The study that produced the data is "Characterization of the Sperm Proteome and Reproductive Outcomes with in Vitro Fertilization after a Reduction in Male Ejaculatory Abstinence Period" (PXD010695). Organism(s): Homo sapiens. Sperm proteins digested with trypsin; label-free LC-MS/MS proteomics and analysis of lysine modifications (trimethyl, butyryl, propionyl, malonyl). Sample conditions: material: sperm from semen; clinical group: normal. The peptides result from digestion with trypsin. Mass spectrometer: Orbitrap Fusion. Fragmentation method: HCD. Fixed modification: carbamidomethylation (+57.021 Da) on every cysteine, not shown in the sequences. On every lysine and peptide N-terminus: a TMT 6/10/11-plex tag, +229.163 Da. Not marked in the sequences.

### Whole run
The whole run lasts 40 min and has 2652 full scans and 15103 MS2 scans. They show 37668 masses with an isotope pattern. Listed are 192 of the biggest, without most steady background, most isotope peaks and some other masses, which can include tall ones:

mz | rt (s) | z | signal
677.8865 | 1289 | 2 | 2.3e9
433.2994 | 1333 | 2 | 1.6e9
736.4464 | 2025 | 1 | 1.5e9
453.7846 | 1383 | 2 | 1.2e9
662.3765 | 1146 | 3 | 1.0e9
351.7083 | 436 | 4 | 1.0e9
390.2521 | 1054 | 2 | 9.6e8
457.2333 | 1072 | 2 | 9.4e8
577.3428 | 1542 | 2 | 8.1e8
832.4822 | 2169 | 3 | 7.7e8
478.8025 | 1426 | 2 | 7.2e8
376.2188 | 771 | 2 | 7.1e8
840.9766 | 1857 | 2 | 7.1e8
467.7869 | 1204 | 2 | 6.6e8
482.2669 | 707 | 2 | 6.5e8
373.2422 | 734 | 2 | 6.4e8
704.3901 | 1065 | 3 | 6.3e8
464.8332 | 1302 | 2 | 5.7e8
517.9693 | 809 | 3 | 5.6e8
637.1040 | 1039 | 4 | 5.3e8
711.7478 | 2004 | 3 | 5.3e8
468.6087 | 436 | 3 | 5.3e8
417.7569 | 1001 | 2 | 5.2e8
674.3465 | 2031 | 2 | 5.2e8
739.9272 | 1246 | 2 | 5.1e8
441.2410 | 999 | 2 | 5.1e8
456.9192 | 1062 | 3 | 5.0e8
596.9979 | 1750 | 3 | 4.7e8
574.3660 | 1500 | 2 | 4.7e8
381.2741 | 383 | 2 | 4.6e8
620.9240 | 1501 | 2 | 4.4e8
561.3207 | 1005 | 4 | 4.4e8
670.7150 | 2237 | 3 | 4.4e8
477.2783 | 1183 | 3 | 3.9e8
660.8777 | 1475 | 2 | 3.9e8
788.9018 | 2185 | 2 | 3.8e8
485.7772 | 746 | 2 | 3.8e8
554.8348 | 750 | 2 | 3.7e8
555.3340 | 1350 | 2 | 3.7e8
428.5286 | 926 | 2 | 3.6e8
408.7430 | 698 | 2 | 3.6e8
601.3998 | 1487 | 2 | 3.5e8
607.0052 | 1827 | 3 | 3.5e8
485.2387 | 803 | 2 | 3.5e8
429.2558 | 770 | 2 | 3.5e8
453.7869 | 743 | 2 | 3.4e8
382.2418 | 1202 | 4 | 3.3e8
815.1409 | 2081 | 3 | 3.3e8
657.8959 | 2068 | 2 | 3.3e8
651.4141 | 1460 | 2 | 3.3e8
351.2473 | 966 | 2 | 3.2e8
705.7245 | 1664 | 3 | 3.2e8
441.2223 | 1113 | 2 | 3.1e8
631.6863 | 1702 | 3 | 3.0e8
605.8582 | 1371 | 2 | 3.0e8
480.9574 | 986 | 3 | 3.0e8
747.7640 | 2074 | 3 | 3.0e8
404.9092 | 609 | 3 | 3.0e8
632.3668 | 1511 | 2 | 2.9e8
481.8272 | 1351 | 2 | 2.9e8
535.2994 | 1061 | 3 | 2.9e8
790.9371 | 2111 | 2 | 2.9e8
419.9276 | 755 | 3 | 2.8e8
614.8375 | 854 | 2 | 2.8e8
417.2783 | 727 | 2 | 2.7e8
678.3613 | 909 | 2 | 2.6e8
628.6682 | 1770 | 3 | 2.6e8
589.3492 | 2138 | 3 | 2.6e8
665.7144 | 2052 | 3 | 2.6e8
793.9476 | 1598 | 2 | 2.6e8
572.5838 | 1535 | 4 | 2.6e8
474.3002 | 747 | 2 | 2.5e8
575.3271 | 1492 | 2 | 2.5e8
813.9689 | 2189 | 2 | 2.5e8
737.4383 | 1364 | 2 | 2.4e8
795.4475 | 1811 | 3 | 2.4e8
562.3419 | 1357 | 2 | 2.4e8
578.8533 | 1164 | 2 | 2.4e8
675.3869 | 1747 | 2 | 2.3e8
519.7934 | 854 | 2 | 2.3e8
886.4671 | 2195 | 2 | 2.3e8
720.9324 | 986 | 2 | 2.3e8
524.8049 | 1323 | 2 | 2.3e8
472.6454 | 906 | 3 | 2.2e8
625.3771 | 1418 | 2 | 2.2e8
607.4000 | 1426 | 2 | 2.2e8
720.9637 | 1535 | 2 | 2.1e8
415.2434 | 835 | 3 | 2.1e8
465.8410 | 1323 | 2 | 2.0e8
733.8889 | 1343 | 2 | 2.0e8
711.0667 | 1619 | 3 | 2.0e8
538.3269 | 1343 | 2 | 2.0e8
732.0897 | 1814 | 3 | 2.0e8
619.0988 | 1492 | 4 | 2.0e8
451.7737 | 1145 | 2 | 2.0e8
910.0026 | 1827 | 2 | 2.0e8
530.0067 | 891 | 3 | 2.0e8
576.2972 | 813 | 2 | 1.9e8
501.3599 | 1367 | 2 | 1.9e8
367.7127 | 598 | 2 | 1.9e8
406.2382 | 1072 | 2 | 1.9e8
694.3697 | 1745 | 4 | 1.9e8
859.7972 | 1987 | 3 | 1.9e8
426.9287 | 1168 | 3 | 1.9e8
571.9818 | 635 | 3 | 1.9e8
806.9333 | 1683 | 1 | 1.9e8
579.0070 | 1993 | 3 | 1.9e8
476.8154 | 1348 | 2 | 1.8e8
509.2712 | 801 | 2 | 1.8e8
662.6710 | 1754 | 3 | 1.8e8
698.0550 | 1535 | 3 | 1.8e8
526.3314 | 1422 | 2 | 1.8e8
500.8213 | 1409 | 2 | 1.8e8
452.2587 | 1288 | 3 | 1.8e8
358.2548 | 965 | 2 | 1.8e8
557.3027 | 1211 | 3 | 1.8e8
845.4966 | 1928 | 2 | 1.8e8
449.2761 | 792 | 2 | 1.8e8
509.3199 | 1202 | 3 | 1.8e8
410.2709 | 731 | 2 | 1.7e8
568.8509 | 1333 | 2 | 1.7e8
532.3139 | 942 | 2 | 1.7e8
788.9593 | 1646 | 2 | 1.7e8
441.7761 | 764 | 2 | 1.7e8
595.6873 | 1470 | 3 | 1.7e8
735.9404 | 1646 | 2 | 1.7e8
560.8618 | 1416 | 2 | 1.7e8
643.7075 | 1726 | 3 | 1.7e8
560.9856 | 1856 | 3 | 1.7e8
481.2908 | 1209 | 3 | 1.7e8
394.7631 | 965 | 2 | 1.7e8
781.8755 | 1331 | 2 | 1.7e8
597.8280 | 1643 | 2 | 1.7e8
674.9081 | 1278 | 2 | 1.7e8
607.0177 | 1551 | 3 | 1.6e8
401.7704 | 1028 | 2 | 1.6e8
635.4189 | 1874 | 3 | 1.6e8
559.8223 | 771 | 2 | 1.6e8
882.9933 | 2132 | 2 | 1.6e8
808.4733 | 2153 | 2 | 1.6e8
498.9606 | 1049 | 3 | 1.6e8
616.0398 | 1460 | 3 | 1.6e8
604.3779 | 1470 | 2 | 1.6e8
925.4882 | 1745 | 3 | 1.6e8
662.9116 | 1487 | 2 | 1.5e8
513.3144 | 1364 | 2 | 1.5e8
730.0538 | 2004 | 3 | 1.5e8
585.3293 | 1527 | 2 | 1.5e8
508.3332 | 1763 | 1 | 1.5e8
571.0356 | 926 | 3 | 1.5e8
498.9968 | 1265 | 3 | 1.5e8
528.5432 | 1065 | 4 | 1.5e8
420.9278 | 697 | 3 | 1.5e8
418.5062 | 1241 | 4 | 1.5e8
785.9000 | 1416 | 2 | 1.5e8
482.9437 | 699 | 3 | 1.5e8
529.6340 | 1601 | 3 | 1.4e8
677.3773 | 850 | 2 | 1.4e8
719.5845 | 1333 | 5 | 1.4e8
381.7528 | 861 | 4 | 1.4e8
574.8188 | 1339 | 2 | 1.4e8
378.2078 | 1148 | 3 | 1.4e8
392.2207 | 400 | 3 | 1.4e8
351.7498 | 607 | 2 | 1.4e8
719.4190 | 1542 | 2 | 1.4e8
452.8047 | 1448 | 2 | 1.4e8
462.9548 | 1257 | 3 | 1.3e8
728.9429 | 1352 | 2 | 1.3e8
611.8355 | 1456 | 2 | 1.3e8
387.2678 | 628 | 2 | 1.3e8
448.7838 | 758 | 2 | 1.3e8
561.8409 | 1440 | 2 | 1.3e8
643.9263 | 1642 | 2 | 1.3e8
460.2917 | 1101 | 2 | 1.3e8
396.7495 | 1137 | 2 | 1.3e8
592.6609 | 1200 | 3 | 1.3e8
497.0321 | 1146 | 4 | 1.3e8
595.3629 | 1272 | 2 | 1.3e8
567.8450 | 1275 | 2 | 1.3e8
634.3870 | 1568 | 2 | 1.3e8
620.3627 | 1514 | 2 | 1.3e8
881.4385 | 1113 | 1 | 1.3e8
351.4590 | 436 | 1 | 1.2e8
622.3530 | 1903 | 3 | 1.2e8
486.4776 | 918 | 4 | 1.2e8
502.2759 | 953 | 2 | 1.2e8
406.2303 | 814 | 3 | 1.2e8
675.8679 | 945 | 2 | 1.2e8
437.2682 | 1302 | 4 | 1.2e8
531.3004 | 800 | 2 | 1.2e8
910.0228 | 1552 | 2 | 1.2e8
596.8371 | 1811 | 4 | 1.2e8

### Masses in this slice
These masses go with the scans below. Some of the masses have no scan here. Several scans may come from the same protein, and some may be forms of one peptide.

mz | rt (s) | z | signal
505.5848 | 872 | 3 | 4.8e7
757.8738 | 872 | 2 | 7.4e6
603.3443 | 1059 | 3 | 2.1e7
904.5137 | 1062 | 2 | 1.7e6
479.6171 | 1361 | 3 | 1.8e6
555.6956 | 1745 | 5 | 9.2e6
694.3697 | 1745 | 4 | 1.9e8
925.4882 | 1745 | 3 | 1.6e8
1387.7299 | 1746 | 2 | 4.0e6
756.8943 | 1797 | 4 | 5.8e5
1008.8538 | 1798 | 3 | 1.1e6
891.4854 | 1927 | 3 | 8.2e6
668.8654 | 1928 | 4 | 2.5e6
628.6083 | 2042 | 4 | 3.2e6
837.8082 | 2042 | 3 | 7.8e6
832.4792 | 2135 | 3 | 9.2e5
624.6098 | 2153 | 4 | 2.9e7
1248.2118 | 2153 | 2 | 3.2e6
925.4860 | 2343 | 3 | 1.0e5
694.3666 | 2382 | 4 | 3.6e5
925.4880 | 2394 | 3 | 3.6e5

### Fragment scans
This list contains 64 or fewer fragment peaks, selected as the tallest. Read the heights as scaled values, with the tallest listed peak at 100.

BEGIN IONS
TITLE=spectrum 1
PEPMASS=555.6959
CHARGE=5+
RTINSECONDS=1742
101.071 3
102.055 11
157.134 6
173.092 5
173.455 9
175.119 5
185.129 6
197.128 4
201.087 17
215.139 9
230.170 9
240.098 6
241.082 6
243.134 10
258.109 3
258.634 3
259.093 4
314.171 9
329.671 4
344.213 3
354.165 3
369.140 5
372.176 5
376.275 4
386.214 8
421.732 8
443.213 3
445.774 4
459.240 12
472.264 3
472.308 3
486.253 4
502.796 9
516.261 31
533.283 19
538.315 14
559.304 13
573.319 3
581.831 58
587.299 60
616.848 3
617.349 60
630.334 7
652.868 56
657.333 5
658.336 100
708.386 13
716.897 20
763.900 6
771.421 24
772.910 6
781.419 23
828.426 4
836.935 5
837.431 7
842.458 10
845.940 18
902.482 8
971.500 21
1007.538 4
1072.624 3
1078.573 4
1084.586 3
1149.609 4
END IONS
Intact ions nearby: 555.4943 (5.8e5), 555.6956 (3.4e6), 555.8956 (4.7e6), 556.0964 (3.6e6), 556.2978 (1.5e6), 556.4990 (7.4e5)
Peptide candidates:
1. NDGAALAELEEQAASANKPNFR (confidence 99%)
From: A-kinase anchor protein 4 (AKAP4, Q5JQC9)
Matched peaks: 658.336 is b_5, 587.299 is b_4, 617.349 is y_9^2, 581.831 is y_8^2, 652.868 is y_10^2, 516.261 is b_3, 771.421 is b_6, 781.419 is y_12^2, 971.500 is b_8, 716.897 is y_11^2, 533.283 is y_4, 845.940 is y_13^2, 201.087 is internal AE, 538.315 is y_7^2, 708.386 is y_11-NH3^2, 559.304 is a_4, 459.240 is b_2, 102.055 is immonium E, 243.134 is internal EL, 842.458 is b_7, 502.796 is y_6^2, 230.170 is intact tag, 215.139 is internal EL-CO, 314.171 is internal LAE, 902.482 is y_14^2, 837.431 is y_13-NH3^2, 185.129 is internal AL, 241.082 is internal EE-H2O, 157.134 is internal AL-CO, 240.098 is internal EQ-H2O, 772.910 is y_12-NH3^2, 173.092 is internal AE-CO, 836.935 is y_13-H2O^2, 175.119 is y_1, 372.176 is internal ELE, 259.093 is internal EE, 445.774 is y_5^2, 1149.609 is y_20-H2O^2, 101.071 is immonium Q, 472.308 is internal NK, 354.165 is internal ELE-H2O, 443.213 is internal AELE, 258.109 is internal EQ, 573.319 is y_8-NH3^2, 1084.586 is b_9, 344.213 is b_1, 258.634 is y_4-NH3^2

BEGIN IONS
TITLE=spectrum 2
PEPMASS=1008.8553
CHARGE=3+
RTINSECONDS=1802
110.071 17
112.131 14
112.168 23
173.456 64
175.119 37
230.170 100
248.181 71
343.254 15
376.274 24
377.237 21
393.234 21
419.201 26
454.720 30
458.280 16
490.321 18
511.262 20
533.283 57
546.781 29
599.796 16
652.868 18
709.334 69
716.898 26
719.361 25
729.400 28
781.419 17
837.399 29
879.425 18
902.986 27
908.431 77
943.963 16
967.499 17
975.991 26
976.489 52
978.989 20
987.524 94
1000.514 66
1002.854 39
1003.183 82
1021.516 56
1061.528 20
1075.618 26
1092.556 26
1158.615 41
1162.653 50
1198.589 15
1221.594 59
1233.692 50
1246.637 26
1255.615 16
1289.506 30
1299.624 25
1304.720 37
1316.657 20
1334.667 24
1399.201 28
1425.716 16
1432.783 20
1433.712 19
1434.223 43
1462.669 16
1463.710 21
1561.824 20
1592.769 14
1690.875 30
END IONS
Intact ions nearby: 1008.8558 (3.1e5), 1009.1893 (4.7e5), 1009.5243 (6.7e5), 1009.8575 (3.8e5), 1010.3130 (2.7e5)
Against scan 1, the neutral mass is about 250.10 Da heavier. Recurring here: scan 1's y_1, y_4, y_10^2, y_11^2 and y_12^2. Shifted by that mass: that scan's b_2 to 709.334 (b_4 here), b_4 to 837.399 (b_6 here), b_5 to 908.431 (b_7 here), b_6 to 1021.516 (b_8 here), b_7 to 1092.556 (b_9 here).
Peptide candidates:
1. YSNDGAALAELEEQAASANKPNFR (confidence 99%)
From: A-kinase anchor protein 4 (AKAP4, Q5JQC9)
Matched peaks: 230.170 is intact tag, 1003.183 is parent-NH3^3, 908.431 is b_7, 709.334 is b_4, 1221.594 is b_10, 533.283 is y_4, 1021.516 is b_8, 1162.653 is y_8, 1233.692 is y_9, 1158.615 is y_20^2, 1002.854 is parent-H2O^3, 175.119 is y_1, 1304.720 is y_10, 1690.875 is y_13, 837.399 is b_6, 419.201 is y_3-NH3, 716.898 is y_11^2, 1092.556 is b_9, 1246.637 is b_20^2, 1075.618 is y_7, 1334.667 is b_11, 1463.710 is b_12, 393.234 is b_1, 1316.657 is y_23^2, 1561.824 is y_12, 1432.783 is y_11, 652.868 is y_10^2, 781.419 is y_12^2, 1425.716 is b_23^2, 1592.769 is b_13

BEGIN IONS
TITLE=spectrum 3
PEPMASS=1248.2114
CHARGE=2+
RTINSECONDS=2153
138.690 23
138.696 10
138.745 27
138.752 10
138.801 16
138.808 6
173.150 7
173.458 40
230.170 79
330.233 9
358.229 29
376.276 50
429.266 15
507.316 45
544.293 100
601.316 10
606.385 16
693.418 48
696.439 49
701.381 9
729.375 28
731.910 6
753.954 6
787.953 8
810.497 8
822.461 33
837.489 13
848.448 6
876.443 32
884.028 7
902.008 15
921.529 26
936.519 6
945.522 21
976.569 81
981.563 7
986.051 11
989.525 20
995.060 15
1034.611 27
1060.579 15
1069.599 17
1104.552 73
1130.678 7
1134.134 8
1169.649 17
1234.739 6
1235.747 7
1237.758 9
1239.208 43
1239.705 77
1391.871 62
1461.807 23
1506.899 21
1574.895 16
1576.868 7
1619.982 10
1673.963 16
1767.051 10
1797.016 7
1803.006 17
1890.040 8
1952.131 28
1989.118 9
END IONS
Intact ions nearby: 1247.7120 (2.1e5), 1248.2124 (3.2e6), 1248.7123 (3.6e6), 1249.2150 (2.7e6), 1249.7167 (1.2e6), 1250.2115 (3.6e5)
Peptide candidates:
1. QAN(deam)GQFIDKLVESVMK (confidence 99%)
From: A-kinase anchor protein 4 (AKAP4, Q5JQC9)
Matched peaks: 544.293 is b_3, 976.569 is y_13^2, 230.170 is intact tag, 1239.705 is parent-NH3^2, 1104.552 is b_8, 1391.871 is y_8, 376.276 is y_1, 696.439 is y_8^2, 693.418 is y_4, 507.316 is y_2, 1239.208 is parent-H2O^2, 822.461 is y_5, 876.443 is b_6, 358.229 is b_1, 1952.131 is y_13, 729.375 is b_5, 1034.611 is y_7, 921.529 is y_6, 1461.807 is b_9, 945.522 is b_13^2, 1506.899 is y_9, 989.525 is b_7, 1803.006 is b_12, 1069.599 is y_15^2, 606.385 is y_3, 1574.895 is b_10, 1673.963 is b_11, 902.008 is b_12^2, 995.060 is b_14^2, 1060.579 is b_15^2, 429.266 is b_2, 837.489 is b_11^2, 986.051 is b_14-H2O^2, 1619.982 is y_10, 1767.051 is y_11, 601.316 is b_4, 1989.118 is b_14, 330.233 is a_1, 701.381 is a_5, 787.953 is b_10^2, 810.497 is y_10^2, 1890.040 is b_13, 884.028 is y_11^2, 936.519 is b_13-H2O^2, 848.448 is a_6, 753.954 is y_9^2

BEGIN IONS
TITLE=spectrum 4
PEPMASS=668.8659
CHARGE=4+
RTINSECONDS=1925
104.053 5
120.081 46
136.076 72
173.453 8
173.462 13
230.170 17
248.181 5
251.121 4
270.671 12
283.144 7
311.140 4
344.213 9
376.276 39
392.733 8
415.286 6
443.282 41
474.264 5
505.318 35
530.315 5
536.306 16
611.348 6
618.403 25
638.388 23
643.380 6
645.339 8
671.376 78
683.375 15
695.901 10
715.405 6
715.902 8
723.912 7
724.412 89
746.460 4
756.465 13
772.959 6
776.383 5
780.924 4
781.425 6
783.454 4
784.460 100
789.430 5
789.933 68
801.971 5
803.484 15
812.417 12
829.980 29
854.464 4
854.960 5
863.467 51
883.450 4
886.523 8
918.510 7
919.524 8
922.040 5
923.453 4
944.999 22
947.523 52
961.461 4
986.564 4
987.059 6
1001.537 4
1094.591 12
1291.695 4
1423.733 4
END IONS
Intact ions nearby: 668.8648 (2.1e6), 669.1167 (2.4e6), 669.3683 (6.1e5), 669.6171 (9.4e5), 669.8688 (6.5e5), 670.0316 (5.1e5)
Peptide candidates:
1. NVPMLYFMGDKDGQLEK (confidence 99%)
From: A-kinase anchor protein 4 (AKAP4, Q5JQC9)
Matched peaks: 784.460 is b_5, 724.412 is y_9^2, 671.376 is b_4, 136.076 is immonium Y, 789.933 is y_10^2, 947.523 is b_6, 863.467 is y_11^2, 120.081 is immonium F, 443.282 is b_2, 376.276 is y_1, 505.318 is y_2, 618.403 is y_3, 638.388 is y_7^2, 944.999 is y_12^2, 230.170 is intact tag, 803.484 is y_5, 756.465 is a_5, 1094.591 is b_7, 695.901 is y_8^2, 344.213 is b_1, 715.902 is y_9-NH3^2, 919.524 is a_6, 645.339 is internal GDKD, 918.510 is y_6, 283.144 is internal YF-CO, 643.380 is a_4, 781.425 is y_10-NH3^2, 715.405 is y_9-H2O^2, 415.286 is a_2, 854.960 is y_11-NH3^2, 104.053 is immonium M, 530.315 is internal GDK, 1001.537 is y_13^2, 311.140 is internal YF, 854.464 is y_11-H2O^2, 780.924 is y_10-H2O^2, 746.460 is y_4

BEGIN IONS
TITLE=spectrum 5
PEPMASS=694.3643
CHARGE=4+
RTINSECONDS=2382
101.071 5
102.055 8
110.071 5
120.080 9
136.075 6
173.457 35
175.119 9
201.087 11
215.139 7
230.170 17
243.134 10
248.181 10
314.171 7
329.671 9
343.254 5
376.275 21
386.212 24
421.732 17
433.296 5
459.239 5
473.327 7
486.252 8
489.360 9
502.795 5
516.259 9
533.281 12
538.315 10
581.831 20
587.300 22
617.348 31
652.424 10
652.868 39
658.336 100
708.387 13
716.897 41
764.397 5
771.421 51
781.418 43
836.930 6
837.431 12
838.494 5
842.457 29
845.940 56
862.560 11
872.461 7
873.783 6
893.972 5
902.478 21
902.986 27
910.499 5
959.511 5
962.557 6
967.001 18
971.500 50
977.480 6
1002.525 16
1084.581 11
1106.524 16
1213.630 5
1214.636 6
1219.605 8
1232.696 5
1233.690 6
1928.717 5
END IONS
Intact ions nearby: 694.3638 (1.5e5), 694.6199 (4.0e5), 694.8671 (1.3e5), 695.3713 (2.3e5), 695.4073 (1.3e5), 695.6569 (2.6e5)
The same neutral mass as scan 1, at another charge, but 11 min later. Shared peaks include scan 1's y_7^2, y_8^2, y_9^2, y_10^2, y_11^2, y_12^2, y_13^2 and y_14^2.
Peptide candidates:
1. NDGAALAELEEQAASANKPNFR (confidence 99%)
From: A-kinase anchor protein 4 (AKAP4, Q5JQC9)
Matched peaks: 658.336 is b_5, 845.940 is y_13^2, 771.421 is b_6, 971.500 is b_8, 781.418 is y_12^2, 716.897 is y_11^2, 652.868 is y_10^2, 617.348 is y_9^2, 842.457 is b_7, 902.986 is y_14^2 iso1, 587.300 is b_4, 902.478 is y_14^2, 581.831 is y_8^2, 967.001 is y_15^2, 230.170 is intact tag, 1002.525 is y_16^2, 708.387 is y_11-NH3^2, 533.281 is y_4, 837.431 is y_13-NH3^2, 201.087 is internal AE, 1084.581 is b_9, 243.134 is internal EL, 538.315 is y_7^2, 120.080 is immonium F, 516.259 is b_3, 175.119 is y_1, 102.055 is immonium E, 314.171 is internal LAE, 215.139 is internal EL-CO, 836.930 is y_13-H2O^2, 1214.636 is b_10 iso1, 1233.690 is y_9, 459.239 is b_2, 1213.630 is b_10, 101.071 is immonium Q, 893.972 is y_14-NH3^2, 502.795 is y_6^2

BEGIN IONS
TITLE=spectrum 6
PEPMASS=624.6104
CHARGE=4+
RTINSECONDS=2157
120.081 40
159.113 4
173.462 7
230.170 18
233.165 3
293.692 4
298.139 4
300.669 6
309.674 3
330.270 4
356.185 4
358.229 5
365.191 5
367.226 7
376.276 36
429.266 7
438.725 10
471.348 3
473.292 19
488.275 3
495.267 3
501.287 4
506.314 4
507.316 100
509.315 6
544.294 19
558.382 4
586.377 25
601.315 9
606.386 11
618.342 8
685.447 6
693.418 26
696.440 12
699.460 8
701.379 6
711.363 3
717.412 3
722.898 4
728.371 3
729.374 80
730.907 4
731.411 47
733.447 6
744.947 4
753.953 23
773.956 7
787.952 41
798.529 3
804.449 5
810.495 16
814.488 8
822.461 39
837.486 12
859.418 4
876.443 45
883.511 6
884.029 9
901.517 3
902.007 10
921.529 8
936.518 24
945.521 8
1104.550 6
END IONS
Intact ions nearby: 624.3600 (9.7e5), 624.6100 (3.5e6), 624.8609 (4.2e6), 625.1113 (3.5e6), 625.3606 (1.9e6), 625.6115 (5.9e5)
The same neutral mass as scan 3, at another charge and at about the same time. Recurring here: that scan's y_3, y_4, y_5, y_6, y_8^2, y_9^2, y_10^2 and y_11^2.
Peptide candidates:
1. QAN(deam)GQFIDKLVESVMK (confidence 99%)
From: A-kinase anchor protein 4 (AKAP4, Q5JQC9)
Matched peaks: 507.316 is y_2, 729.374 is b_5, 731.411 is b_9^2, 876.443 is b_6, 787.952 is b_10^2, 120.081 is immonium F, 822.461 is y_5, 376.276 is y_1, 693.418 is y_4, 586.377 is internal IDK, 936.518 is b_13-H2O^2, 753.953 is y_9^2, 473.292 is internal DK, 544.294 is b_3, 230.170 is intact tag, 810.495 is y_10^2, 837.486 is b_11^2, 696.440 is y_8^2, 606.386 is y_3, 902.007 is b_12^2, 601.315 is b_4, 884.029 is y_11^2, 945.521 is b_13^2, 921.529 is y_6, 699.460 is internal IDKL, 429.266 is b_2, 701.379 is a_5, 685.447 is internal DKLV, 1104.550 is b_8, 733.447 is internal FIDK, 358.229 is b_1, 804.449 is y_5-H2O, 859.418 is b_6-NH3, 722.898 is b_9-NH3^2, 744.947 is y_9-H2O^2, 711.363 is b_5-H2O, 471.348 is internal KL

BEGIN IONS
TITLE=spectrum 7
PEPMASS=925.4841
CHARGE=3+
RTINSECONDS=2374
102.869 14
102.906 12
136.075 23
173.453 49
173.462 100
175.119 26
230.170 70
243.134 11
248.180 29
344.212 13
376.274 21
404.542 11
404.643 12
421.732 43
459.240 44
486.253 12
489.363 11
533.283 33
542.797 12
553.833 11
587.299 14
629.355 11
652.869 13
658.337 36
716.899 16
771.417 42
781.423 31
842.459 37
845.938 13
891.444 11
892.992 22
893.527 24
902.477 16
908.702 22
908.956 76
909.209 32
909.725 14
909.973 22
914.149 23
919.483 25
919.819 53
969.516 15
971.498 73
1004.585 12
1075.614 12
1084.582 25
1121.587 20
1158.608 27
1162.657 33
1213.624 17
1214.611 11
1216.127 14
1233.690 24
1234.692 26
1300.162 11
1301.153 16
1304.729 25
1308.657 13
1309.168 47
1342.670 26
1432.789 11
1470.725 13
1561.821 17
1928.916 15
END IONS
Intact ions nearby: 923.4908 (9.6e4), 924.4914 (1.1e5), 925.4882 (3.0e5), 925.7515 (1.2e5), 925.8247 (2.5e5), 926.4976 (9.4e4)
The same neutral mass as scan 5, at another charge and at about the same time. Recurring here: that scan's y_1, y_4, y_9, y_10^2, y_11^2, y_12^2, y_13^2 and y_14^2.
Peptide candidates:
1. NDGAALAELEEQAASANKPNFR (confidence 99%)
From: A-kinase anchor protein 4 (AKAP4, Q5JQC9)
Matched peaks: 971.498 is b_8, 230.170 is intact tag, 919.819 is parent-NH3^3, 459.240 is b_2, 771.417 is b_6, 842.459 is b_7, 658.337 is b_5, 1162.657 is y_8, 533.283 is y_4, 781.423 is y_12^2, 1158.608 is y_20^2, 1342.670 is b_11, 1234.692 is y_9 iso1, 175.119 is y_1, 919.483 is parent-H2O^3, 1304.729 is y_10, 1084.582 is b_9, 1233.690 is y_9, 1121.587 is b_18^2, 1213.624 is b_10, 1561.821 is y_12, 716.899 is y_11^2, 902.477 is y_14^2, 587.299 is b_4, 1216.127 is y_21^2, 652.869 is y_10^2, 845.938 is y_13^2, 344.212 is b_1, 1470.725 is b_12, 1075.614 is y_7, 1004.585 is y_6, 1432.789 is y_11, 243.134 is internal EL

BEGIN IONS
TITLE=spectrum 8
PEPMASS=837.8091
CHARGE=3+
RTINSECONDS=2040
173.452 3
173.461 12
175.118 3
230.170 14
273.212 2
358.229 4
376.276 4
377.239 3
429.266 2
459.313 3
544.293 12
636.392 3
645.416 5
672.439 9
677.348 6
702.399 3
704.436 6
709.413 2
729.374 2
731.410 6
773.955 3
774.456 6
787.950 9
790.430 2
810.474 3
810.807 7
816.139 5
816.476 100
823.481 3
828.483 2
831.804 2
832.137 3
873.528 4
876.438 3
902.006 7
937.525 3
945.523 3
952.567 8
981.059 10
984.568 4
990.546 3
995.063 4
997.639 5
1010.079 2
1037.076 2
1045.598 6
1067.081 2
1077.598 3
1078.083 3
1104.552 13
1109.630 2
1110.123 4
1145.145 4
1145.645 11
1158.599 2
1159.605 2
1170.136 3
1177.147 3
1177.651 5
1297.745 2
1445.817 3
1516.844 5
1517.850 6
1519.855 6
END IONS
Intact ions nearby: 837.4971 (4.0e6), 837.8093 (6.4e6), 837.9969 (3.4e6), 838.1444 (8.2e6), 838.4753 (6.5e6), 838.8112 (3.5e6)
Compared with scan 6, the neutral mass is about 15.99 Da heavier. Shared peaks include that scan's b_5, b_6, b_8, b_9^2, b_10^2, b_12^2, b_13^2 and y_1. Moved by the same mass, divided by the ion's charge: scan 6's y_4 to 709.413, y_6 to 937.525, y_8^2 to 704.436.
Peptide candidates:
1. QAN(deam)GQFIDKLVESVM(ox)K (confidence 99%)
From: A-kinase anchor protein 4 (AKAP4, Q5JQC9)
Matched peaks: 816.476 is parent-CH4SO^3, 230.170 is intact tag, 1104.552 is b_8, 544.293 is b_3, 787.950 is b_10^2, 672.439 is y_8-CH4SO^2, 952.567 is y_13-CH4SO^2, 902.006 is b_12^2, 774.456 is y_5-CH4SO, 704.436 is y_8^2, 731.410 is b_9^2, 1045.598 is y_15-CH4SO^2, 645.416 is y_4-CH4SO, 358.229 is b_1, 376.276 is y_1, 984.568 is y_13^2, 873.528 is y_6-CH4SO, 995.063 is b_14^2, 945.523 is b_13^2, 459.313 is y_2-CH4SO, 832.137 is parent-NH3^3, 876.438 is b_6, 1077.598 is y_15^2, 937.525 is y_6, 828.483 is b_11-H2O^2, 729.374 is b_5, 429.266 is b_2, 709.413 is y_4, 831.804 is parent-H2O^3

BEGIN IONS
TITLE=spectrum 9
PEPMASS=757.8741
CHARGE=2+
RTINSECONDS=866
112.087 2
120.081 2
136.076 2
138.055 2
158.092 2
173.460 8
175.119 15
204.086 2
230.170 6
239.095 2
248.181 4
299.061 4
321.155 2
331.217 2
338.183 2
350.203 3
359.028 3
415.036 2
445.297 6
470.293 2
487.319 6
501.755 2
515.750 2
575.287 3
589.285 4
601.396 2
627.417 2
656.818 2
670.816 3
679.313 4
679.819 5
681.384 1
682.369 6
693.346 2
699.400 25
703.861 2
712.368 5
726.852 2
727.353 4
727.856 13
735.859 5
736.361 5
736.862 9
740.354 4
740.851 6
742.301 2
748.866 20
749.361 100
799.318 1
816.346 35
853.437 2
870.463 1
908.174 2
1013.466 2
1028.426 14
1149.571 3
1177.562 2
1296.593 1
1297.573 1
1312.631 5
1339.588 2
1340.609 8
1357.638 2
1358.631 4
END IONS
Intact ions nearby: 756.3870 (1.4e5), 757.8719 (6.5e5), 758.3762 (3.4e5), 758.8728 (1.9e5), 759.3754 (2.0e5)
Peptide candidates:
1. TRPDGNCFYR (confidence 99%)
From: Ubiquitin thioesterase OTUB1 (OTUB1, Q96FW1)
Matched peaks: 749.361 is parent-NH3^2, 816.346 is y_6, 699.400 is b_4, 748.866 is parent-H2O^2, 175.119 is y_1, 1028.426 is y_8, 682.369 is b_4-NH3, 230.170 is intact tag, 487.319 is b_2, 589.285 is b_8^2, 1149.571 is a_8, 670.816 is b_9^2, 515.750 is b_7^2, 321.155 is y_2-NH3, 112.087 is immonium R-NH3, 136.076 is immonium Y, 338.183 is y_2, 742.301 is y_5-NH3, 331.217 is b_1, 120.081 is immonium F, 1177.562 is b_8, 853.437 is b_6-NH3, 470.293 is b_2-NH3, 1013.466 is b_7-NH3, 158.092 is y_1-NH3, 799.318 is y_6-NH3, 870.463 is b_6, 681.384 is b_4-H2O

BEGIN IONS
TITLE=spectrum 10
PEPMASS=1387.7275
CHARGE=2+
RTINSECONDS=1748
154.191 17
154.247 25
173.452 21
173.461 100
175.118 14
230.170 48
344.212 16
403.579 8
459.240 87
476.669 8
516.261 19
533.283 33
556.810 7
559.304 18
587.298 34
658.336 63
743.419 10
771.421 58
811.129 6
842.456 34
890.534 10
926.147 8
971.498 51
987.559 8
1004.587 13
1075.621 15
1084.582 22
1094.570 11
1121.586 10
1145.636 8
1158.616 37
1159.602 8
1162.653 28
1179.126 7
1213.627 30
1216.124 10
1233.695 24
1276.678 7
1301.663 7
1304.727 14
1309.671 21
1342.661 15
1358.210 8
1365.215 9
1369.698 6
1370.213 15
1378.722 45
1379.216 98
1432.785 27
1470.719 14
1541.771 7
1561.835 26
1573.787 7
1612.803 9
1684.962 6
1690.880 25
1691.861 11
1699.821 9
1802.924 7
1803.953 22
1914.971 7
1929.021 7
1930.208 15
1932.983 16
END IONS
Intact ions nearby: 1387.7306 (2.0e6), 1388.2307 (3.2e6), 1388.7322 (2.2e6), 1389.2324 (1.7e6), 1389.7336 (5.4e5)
The same neutral mass as scan 1, at another charge and at about the same time. Shared peaks include that scan's b_4, b_5, b_6, b_7, b_8, b_9, y_1 and y_4.
Peptide candidates:
1. NDGAALAELEEQAASANKPNFR (confidence 99%)
From: A-kinase anchor protein 4 (AKAP4, Q5JQC9)
Matched peaks: 1379.216 is parent-NH3^2, 459.240 is b_2, 658.336 is b_5, 771.421 is b_6, 971.498 is b_8, 230.170 is intact tag, 1378.722 is parent-H2O^2, 1158.616 is y_20^2, 842.456 is b_7, 587.298 is b_4, 533.283 is y_4, 1213.627 is b_10, 1162.653 is y_8, 1432.785 is y_11, 1561.835 is y_12, 1690.880 is y_13, 1233.695 is y_9, 1803.953 is y_14, 1084.582 is b_9, 516.261 is b_3, 559.304 is a_4, 1932.983 is y_15, 344.212 is b_1, 1342.661 is b_11, 1075.621 is y_7, 1304.727 is y_10, 1470.719 is b_12, 175.118 is y_1, 1004.587 is y_6, 1094.570 is y_18^2, 890.534 is y_5, 1216.124 is y_21^2, 1121.586 is b_18^2, 1612.803 is b_14, 1699.821 is b_15, 1145.636 is y_8-NH3, 987.559 is y_6-NH3, 1914.971 is y_15-H2O, 1541.771 is b_13

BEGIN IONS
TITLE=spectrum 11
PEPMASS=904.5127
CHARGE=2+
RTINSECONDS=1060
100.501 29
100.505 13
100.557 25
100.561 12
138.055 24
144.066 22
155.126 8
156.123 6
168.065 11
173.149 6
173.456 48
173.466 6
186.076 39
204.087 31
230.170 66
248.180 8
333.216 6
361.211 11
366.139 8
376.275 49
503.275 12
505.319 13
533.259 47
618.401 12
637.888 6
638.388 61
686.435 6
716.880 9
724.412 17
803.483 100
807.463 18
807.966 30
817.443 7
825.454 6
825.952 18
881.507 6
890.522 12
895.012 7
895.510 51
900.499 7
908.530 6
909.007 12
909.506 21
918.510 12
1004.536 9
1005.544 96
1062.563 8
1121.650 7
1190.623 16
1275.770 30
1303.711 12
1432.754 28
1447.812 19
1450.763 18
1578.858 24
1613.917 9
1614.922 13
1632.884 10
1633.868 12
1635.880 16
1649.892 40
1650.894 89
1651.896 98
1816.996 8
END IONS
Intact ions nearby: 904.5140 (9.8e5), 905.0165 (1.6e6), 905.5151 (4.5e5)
Against scan 4, the neutral mass is about 864.42 Da lighter. The peaks in common include that scan's y_1, y_2, y_3, y_5, y_6, y_7^2 and y_9^2.
Peptide candidates:
1. MGDKDGQLEK (confidence 99%)
From: A-kinase anchor protein 4 (AKAP4, Q5JQC9)
Matched peaks: 803.483 is y_5, 1005.544 is b_5, 230.170 is intact tag, 638.388 is y_7^2, 895.510 is parent-H2O^2, 376.275 is y_1, 533.259 is b_3, 1275.770 is y_7, 1432.754 is b_9, 1447.812 is y_9, 724.412 is y_9^2, 1190.623 is b_7, 505.319 is y_2, 618.401 is y_3, 918.510 is y_6, 890.522 is b_4, 1303.711 is b_8, 503.275 is b_5^2, 361.211 is b_1, 716.880 is b_9^2, 1062.563 is b_6, 900.499 is y_6-H2O, 333.216 is a_1

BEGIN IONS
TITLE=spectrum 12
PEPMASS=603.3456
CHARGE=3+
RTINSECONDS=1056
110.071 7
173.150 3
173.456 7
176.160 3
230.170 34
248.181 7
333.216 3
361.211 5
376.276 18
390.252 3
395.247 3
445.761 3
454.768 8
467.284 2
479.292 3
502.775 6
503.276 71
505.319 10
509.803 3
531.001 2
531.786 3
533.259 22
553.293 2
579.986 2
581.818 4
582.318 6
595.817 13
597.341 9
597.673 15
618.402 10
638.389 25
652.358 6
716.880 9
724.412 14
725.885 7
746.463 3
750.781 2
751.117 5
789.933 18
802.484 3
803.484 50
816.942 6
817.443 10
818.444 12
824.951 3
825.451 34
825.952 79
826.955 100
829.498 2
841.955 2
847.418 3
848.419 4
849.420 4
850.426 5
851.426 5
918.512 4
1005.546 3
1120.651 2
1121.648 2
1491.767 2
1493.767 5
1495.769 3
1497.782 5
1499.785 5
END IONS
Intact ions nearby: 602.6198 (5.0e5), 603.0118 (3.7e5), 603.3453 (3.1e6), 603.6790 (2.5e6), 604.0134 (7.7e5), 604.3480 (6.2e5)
The same neutral mass as scan 11, in a different charge state and at about the same time. The peaks in common include scan 11's b_9^2, y_1, y_2, y_3, y_5, y_6, y_7^2 and y_9^2.
Peptide candidates:
1. MGDKDGQLEK (confidence 99%)
From: A-kinase anchor protein 4 (AKAP4, Q5JQC9)
Matched peaks: 503.276 is b_5^2, 803.484 is y_5, 230.170 is intact tag, 638.389 is y_7^2, 533.259 is b_3, 376.276 is y_1, 597.673 is parent-NH3^3, 724.412 is y_9^2, 595.817 is b_7^2, 505.319 is y_2, 618.402 is y_3, 597.341 is parent-H2O^3, 716.880 is b_9^2, 652.358 is b_8^2, 361.211 is b_1, 918.512 is y_6, 1005.546 is b_5, 333.216 is a_1, 445.761 is b_4^2, 746.463 is y_4, 531.786 is b_6^2

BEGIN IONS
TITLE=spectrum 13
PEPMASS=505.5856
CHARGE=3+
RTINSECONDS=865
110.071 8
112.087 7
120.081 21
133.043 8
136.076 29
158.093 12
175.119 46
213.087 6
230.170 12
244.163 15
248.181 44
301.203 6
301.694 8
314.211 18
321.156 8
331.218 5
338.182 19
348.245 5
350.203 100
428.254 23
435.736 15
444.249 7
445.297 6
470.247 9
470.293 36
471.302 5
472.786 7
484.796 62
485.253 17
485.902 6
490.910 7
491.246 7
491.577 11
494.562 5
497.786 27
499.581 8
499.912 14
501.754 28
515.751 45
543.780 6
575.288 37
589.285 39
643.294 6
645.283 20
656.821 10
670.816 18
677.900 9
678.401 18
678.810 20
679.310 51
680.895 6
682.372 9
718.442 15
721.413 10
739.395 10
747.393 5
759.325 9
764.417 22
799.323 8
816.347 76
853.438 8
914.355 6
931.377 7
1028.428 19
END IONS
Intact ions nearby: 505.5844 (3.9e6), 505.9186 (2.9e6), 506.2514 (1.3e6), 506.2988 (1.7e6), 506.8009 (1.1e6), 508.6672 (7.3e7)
The same neutral mass as scan 9, in a different charge state and at about the same time. The peaks in common include scan 9's b_1, b_7^2, b_8^2, b_9^2, y_1, y_2, y_6 and y_8.
Peptide candidates:
1. TRPDGNCFYR (confidence 99%)
From: Ubiquitin thioesterase OTUB1 (OTUB1, Q96FW1)
Matched peaks: 350.203 is b_4^2, 816.347 is y_6, 175.119 is y_1, 515.751 is b_7^2, 589.285 is b_8^2, 470.293 is b_2-NH3, 136.076 is immonium Y, 120.081 is immonium F, 645.283 is y_4, 338.182 is y_2, 1028.428 is y_8, 670.816 is b_9^2, 485.253 is y_3, 435.736 is b_6^2, 244.163 is b_2^2, 499.912 is parent-NH3^3, 230.170 is intact tag, 158.093 is y_1-NH3, 739.395 is b_5-NH3, 682.372 is b_4-NH3, 759.325 is y_5, 133.043 is immonium C(cam), 321.156 is y_2-NH3, 799.323 is y_6-NH3, 499.581 is parent-H2O^3, 853.438 is b_6-NH3, 931.377 is y_7, 112.087 is immonium R-NH3, 914.355 is y_7-NH3, 213.087 is internal PD, 331.218 is b_1

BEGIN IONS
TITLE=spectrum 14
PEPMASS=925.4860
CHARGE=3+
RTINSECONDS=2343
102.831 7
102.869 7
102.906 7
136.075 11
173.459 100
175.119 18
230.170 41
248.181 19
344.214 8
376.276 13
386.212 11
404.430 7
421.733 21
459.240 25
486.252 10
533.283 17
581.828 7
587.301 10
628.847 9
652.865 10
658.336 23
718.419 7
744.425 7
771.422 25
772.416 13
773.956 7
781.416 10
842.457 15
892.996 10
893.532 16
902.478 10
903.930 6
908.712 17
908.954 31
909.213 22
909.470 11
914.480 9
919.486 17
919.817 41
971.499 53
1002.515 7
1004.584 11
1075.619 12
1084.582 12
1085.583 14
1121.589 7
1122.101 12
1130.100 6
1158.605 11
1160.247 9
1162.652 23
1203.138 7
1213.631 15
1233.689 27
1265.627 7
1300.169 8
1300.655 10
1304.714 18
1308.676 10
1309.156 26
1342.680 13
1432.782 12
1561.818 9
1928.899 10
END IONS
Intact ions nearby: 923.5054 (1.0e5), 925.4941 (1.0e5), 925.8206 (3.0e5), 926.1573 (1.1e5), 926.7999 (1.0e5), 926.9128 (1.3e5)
Same neutral mass as scan 10, at another charge, but 10 min later. The peaks in common include that scan's y_6, y_7, y_8, y_9, y_10, y_11, y_12 and y_20^2.
Peptide candidates:
1. NDGAALAELEEQAASANKPNFR (confidence 99%)
From: A-kinase anchor protein 4 (AKAP4, Q5JQC9)
Matched peaks: 971.499 is b_8, 230.170 is intact tag, 919.817 is parent-NH3^3, 1233.689 is y_9, 459.240 is b_2, 771.422 is b_6, 658.336 is b_5, 1162.652 is y_8, 1304.714 is y_10, 175.119 is y_1, 919.486 is parent-H2O^3, 533.283 is y_4, 842.457 is b_7, 1213.631 is b_10, 1085.583 is y_18-H2O^2, 772.416 is y_12-H2O^2, 1342.680 is b_11, 1084.582 is b_9, 1432.782 is y_11, 1075.619 is y_7, 1004.584 is y_6, 1158.605 is y_20^2, 781.416 is y_12^2, 902.478 is y_14^2, 652.865 is y_10^2, 587.301 is b_4, 1561.818 is y_12, 344.214 is b_1, 1121.589 is b_18^2, 581.828 is y_8^2, 1002.515 is y_16^2, 1130.100 is y_19^2

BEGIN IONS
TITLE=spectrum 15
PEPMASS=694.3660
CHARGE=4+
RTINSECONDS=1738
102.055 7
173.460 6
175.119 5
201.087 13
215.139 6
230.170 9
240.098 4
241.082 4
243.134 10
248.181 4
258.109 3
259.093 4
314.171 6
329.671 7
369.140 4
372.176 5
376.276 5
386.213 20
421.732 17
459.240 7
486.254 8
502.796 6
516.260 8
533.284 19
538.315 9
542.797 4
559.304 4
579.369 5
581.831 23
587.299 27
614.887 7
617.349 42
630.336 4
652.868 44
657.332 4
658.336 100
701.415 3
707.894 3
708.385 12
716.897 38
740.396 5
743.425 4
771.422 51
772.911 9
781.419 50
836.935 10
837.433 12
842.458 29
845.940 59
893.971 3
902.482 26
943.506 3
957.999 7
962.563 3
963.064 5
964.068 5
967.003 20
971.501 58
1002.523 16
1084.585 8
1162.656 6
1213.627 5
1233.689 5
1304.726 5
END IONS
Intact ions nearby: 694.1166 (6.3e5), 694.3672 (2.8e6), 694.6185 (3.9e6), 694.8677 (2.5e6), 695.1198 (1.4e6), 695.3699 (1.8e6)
The same neutral mass as scan 14, in a different charge state, but 10 min earlier. Shared peaks include scan 14's y_8, y_8^2, y_9, y_10, y_10^2, y_12^2, y_14^2 and y_16^2.
Peptide candidates:
1. NDGAALAELEEQAASANKPNFR (confidence 99%)
From: A-kinase anchor protein 4 (AKAP4, Q5JQC9)
Matched peaks: 658.336 is b_5, 845.940 is y_13^2, 971.501 is b_8, 771.422 is b_6, 781.419 is y_12^2, 652.868 is y_10^2, 617.349 is y_9^2, 716.897 is y_11^2, 842.458 is b_7, 587.299 is b_4, 902.482 is y_14^2, 581.831 is y_8^2, 967.003 is y_15^2, 533.284 is y_4, 1002.523 is y_16^2, 201.087 is internal AE, 837.433 is y_13-NH3^2, 708.385 is y_11-NH3^2, 836.935 is y_13-H2O^2, 243.134 is internal EL, 230.170 is intact tag, 772.911 is y_12-NH3^2, 538.315 is y_7^2, 1084.585 is b_9, 516.260 is b_3, 102.055 is immonium E, 957.999 is y_15-H2O^2, 459.240 is b_2, 502.796 is y_6^2, 215.139 is internal EL-CO, 1162.656 is y_8, 314.171 is internal LAE, 1213.627 is b_10, 175.119 is y_1, 1304.726 is y_10, 372.176 is internal ELE, 1233.689 is y_9, 259.093 is internal EE, 241.082 is internal EE-H2O, 559.304 is a_4, 743.425 is a_6, 240.098 is internal EQ-H2O, 943.506 is a_8, 707.894 is y_11-H2O^2, 258.109 is internal EQ, 893.971 is y_14-NH3^2

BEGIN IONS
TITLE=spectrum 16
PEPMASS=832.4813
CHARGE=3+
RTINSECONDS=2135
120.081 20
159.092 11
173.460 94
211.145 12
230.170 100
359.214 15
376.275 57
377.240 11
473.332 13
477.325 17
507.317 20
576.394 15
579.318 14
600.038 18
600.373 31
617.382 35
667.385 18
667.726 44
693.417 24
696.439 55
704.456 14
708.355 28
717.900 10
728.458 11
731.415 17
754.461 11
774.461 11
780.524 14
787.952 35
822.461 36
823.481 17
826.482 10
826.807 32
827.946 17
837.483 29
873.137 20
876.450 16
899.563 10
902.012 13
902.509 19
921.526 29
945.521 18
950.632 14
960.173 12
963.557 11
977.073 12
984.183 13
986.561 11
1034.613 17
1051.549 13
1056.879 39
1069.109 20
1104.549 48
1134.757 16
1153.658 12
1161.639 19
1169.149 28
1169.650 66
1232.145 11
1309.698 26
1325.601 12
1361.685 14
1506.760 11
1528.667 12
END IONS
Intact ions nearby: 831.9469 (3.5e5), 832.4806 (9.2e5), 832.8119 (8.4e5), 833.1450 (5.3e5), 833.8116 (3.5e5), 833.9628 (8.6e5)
The same neutral mass as scan 6, in a different charge state and at about the same time. A modification may sit on another residue here, which would move the fragments between the two sites. The peaks in common include that scan's b_12^2, b_13^2, y_1, y_2, y_4, y_5, y_6 and y_8^2.
Peptide candidates:
1. Q(deam)ANGQFIDKLVESVMK (confidence 85%)
2. QAN(deam)GQFIDKLVESVMK (confidence 10%)
Too few site-determining ions to place the modification firmly.
From: A-kinase anchor protein 4 (AKAP4, Q5JQC9)
Matched peaks under the best match: 230.170 is intact tag, 376.275 is y_1, 696.439 is y_8^2, 1104.549 is b_8, 822.461 is y_5, 787.952 is b_10^2, 826.807 is parent-NH3^3, 837.483 is b_11^2, 921.526 is y_6, 693.417 is y_4, 120.081 is immonium F, 507.317 is y_2, 1069.109 is y_15^2, 902.509 is b_12^2 iso1, 945.521 is b_13^2, 1034.613 is y_7, 731.415 is b_9^2, 876.450 is b_6, 359.214 is b_1, 902.012 is b_12^2, 826.482 is parent-H2O^3

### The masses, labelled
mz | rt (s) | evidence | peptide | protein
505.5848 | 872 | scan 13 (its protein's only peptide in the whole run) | TRPDGNCFYR | OTUB1 (rests on one peptide)
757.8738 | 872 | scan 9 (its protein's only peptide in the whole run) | TRPDGNCFYR | OTUB1 (rests on one peptide)
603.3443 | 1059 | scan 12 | MGDKDGQLEK | AKAP4
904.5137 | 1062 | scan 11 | MGDKDGQLEK | AKAP4
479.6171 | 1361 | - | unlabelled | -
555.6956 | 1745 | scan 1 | NDGAALAELEEQAASANKPNFR | AKAP4
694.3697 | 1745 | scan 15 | NDGAALAELEEQAASANKPNFR | AKAP4
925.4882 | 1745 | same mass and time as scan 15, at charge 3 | NDGAALAELEEQAASANKPNFR | AKAP4
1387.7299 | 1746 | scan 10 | NDGAALAELEEQAASANKPNFR | AKAP4
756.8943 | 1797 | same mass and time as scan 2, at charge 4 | YSNDGAALAELEEQAASANKPNFR | AKAP4
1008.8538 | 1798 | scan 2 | YSNDGAALAELEEQAASANKPNFR | AKAP4
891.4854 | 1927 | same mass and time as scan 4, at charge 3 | NVPMLYFMGDKDGQLEK | AKAP4
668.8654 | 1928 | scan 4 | NVPMLYFMGDKDGQLEK | AKAP4
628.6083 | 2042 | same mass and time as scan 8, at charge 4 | QAN(deam)GQFIDKLVESVM(ox)K | AKAP4
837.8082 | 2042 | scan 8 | QAN(deam)GQFIDKLVESVM(ox)K | AKAP4
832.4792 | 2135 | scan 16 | Q(deam)ANGQFIDKLVESVMK (site uncertain) | AKAP4
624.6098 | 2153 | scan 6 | QAN(deam)GQFIDKLVESVMK | AKAP4
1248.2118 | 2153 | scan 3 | QAN(deam)GQFIDKLVESVMK | AKAP4
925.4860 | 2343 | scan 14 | NDGAALAELEEQAASANKPNFR | AKAP4
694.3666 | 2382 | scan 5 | NDGAALAELEEQAASANKPNFR | AKAP4
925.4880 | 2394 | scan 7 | NDGAALAELEEQAASANKPNFR | AKAP4

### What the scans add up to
- Scans 1, 2, 3, 4, 5, 6, 7, 8, 10, 11, 12, 14, 15 and 16: 5 peptides of A-kinase anchor protein 4 (AKAP4, Q5JQC9). These scans cover residues 691-706, 714-737 and 787-803 of its 854 residues.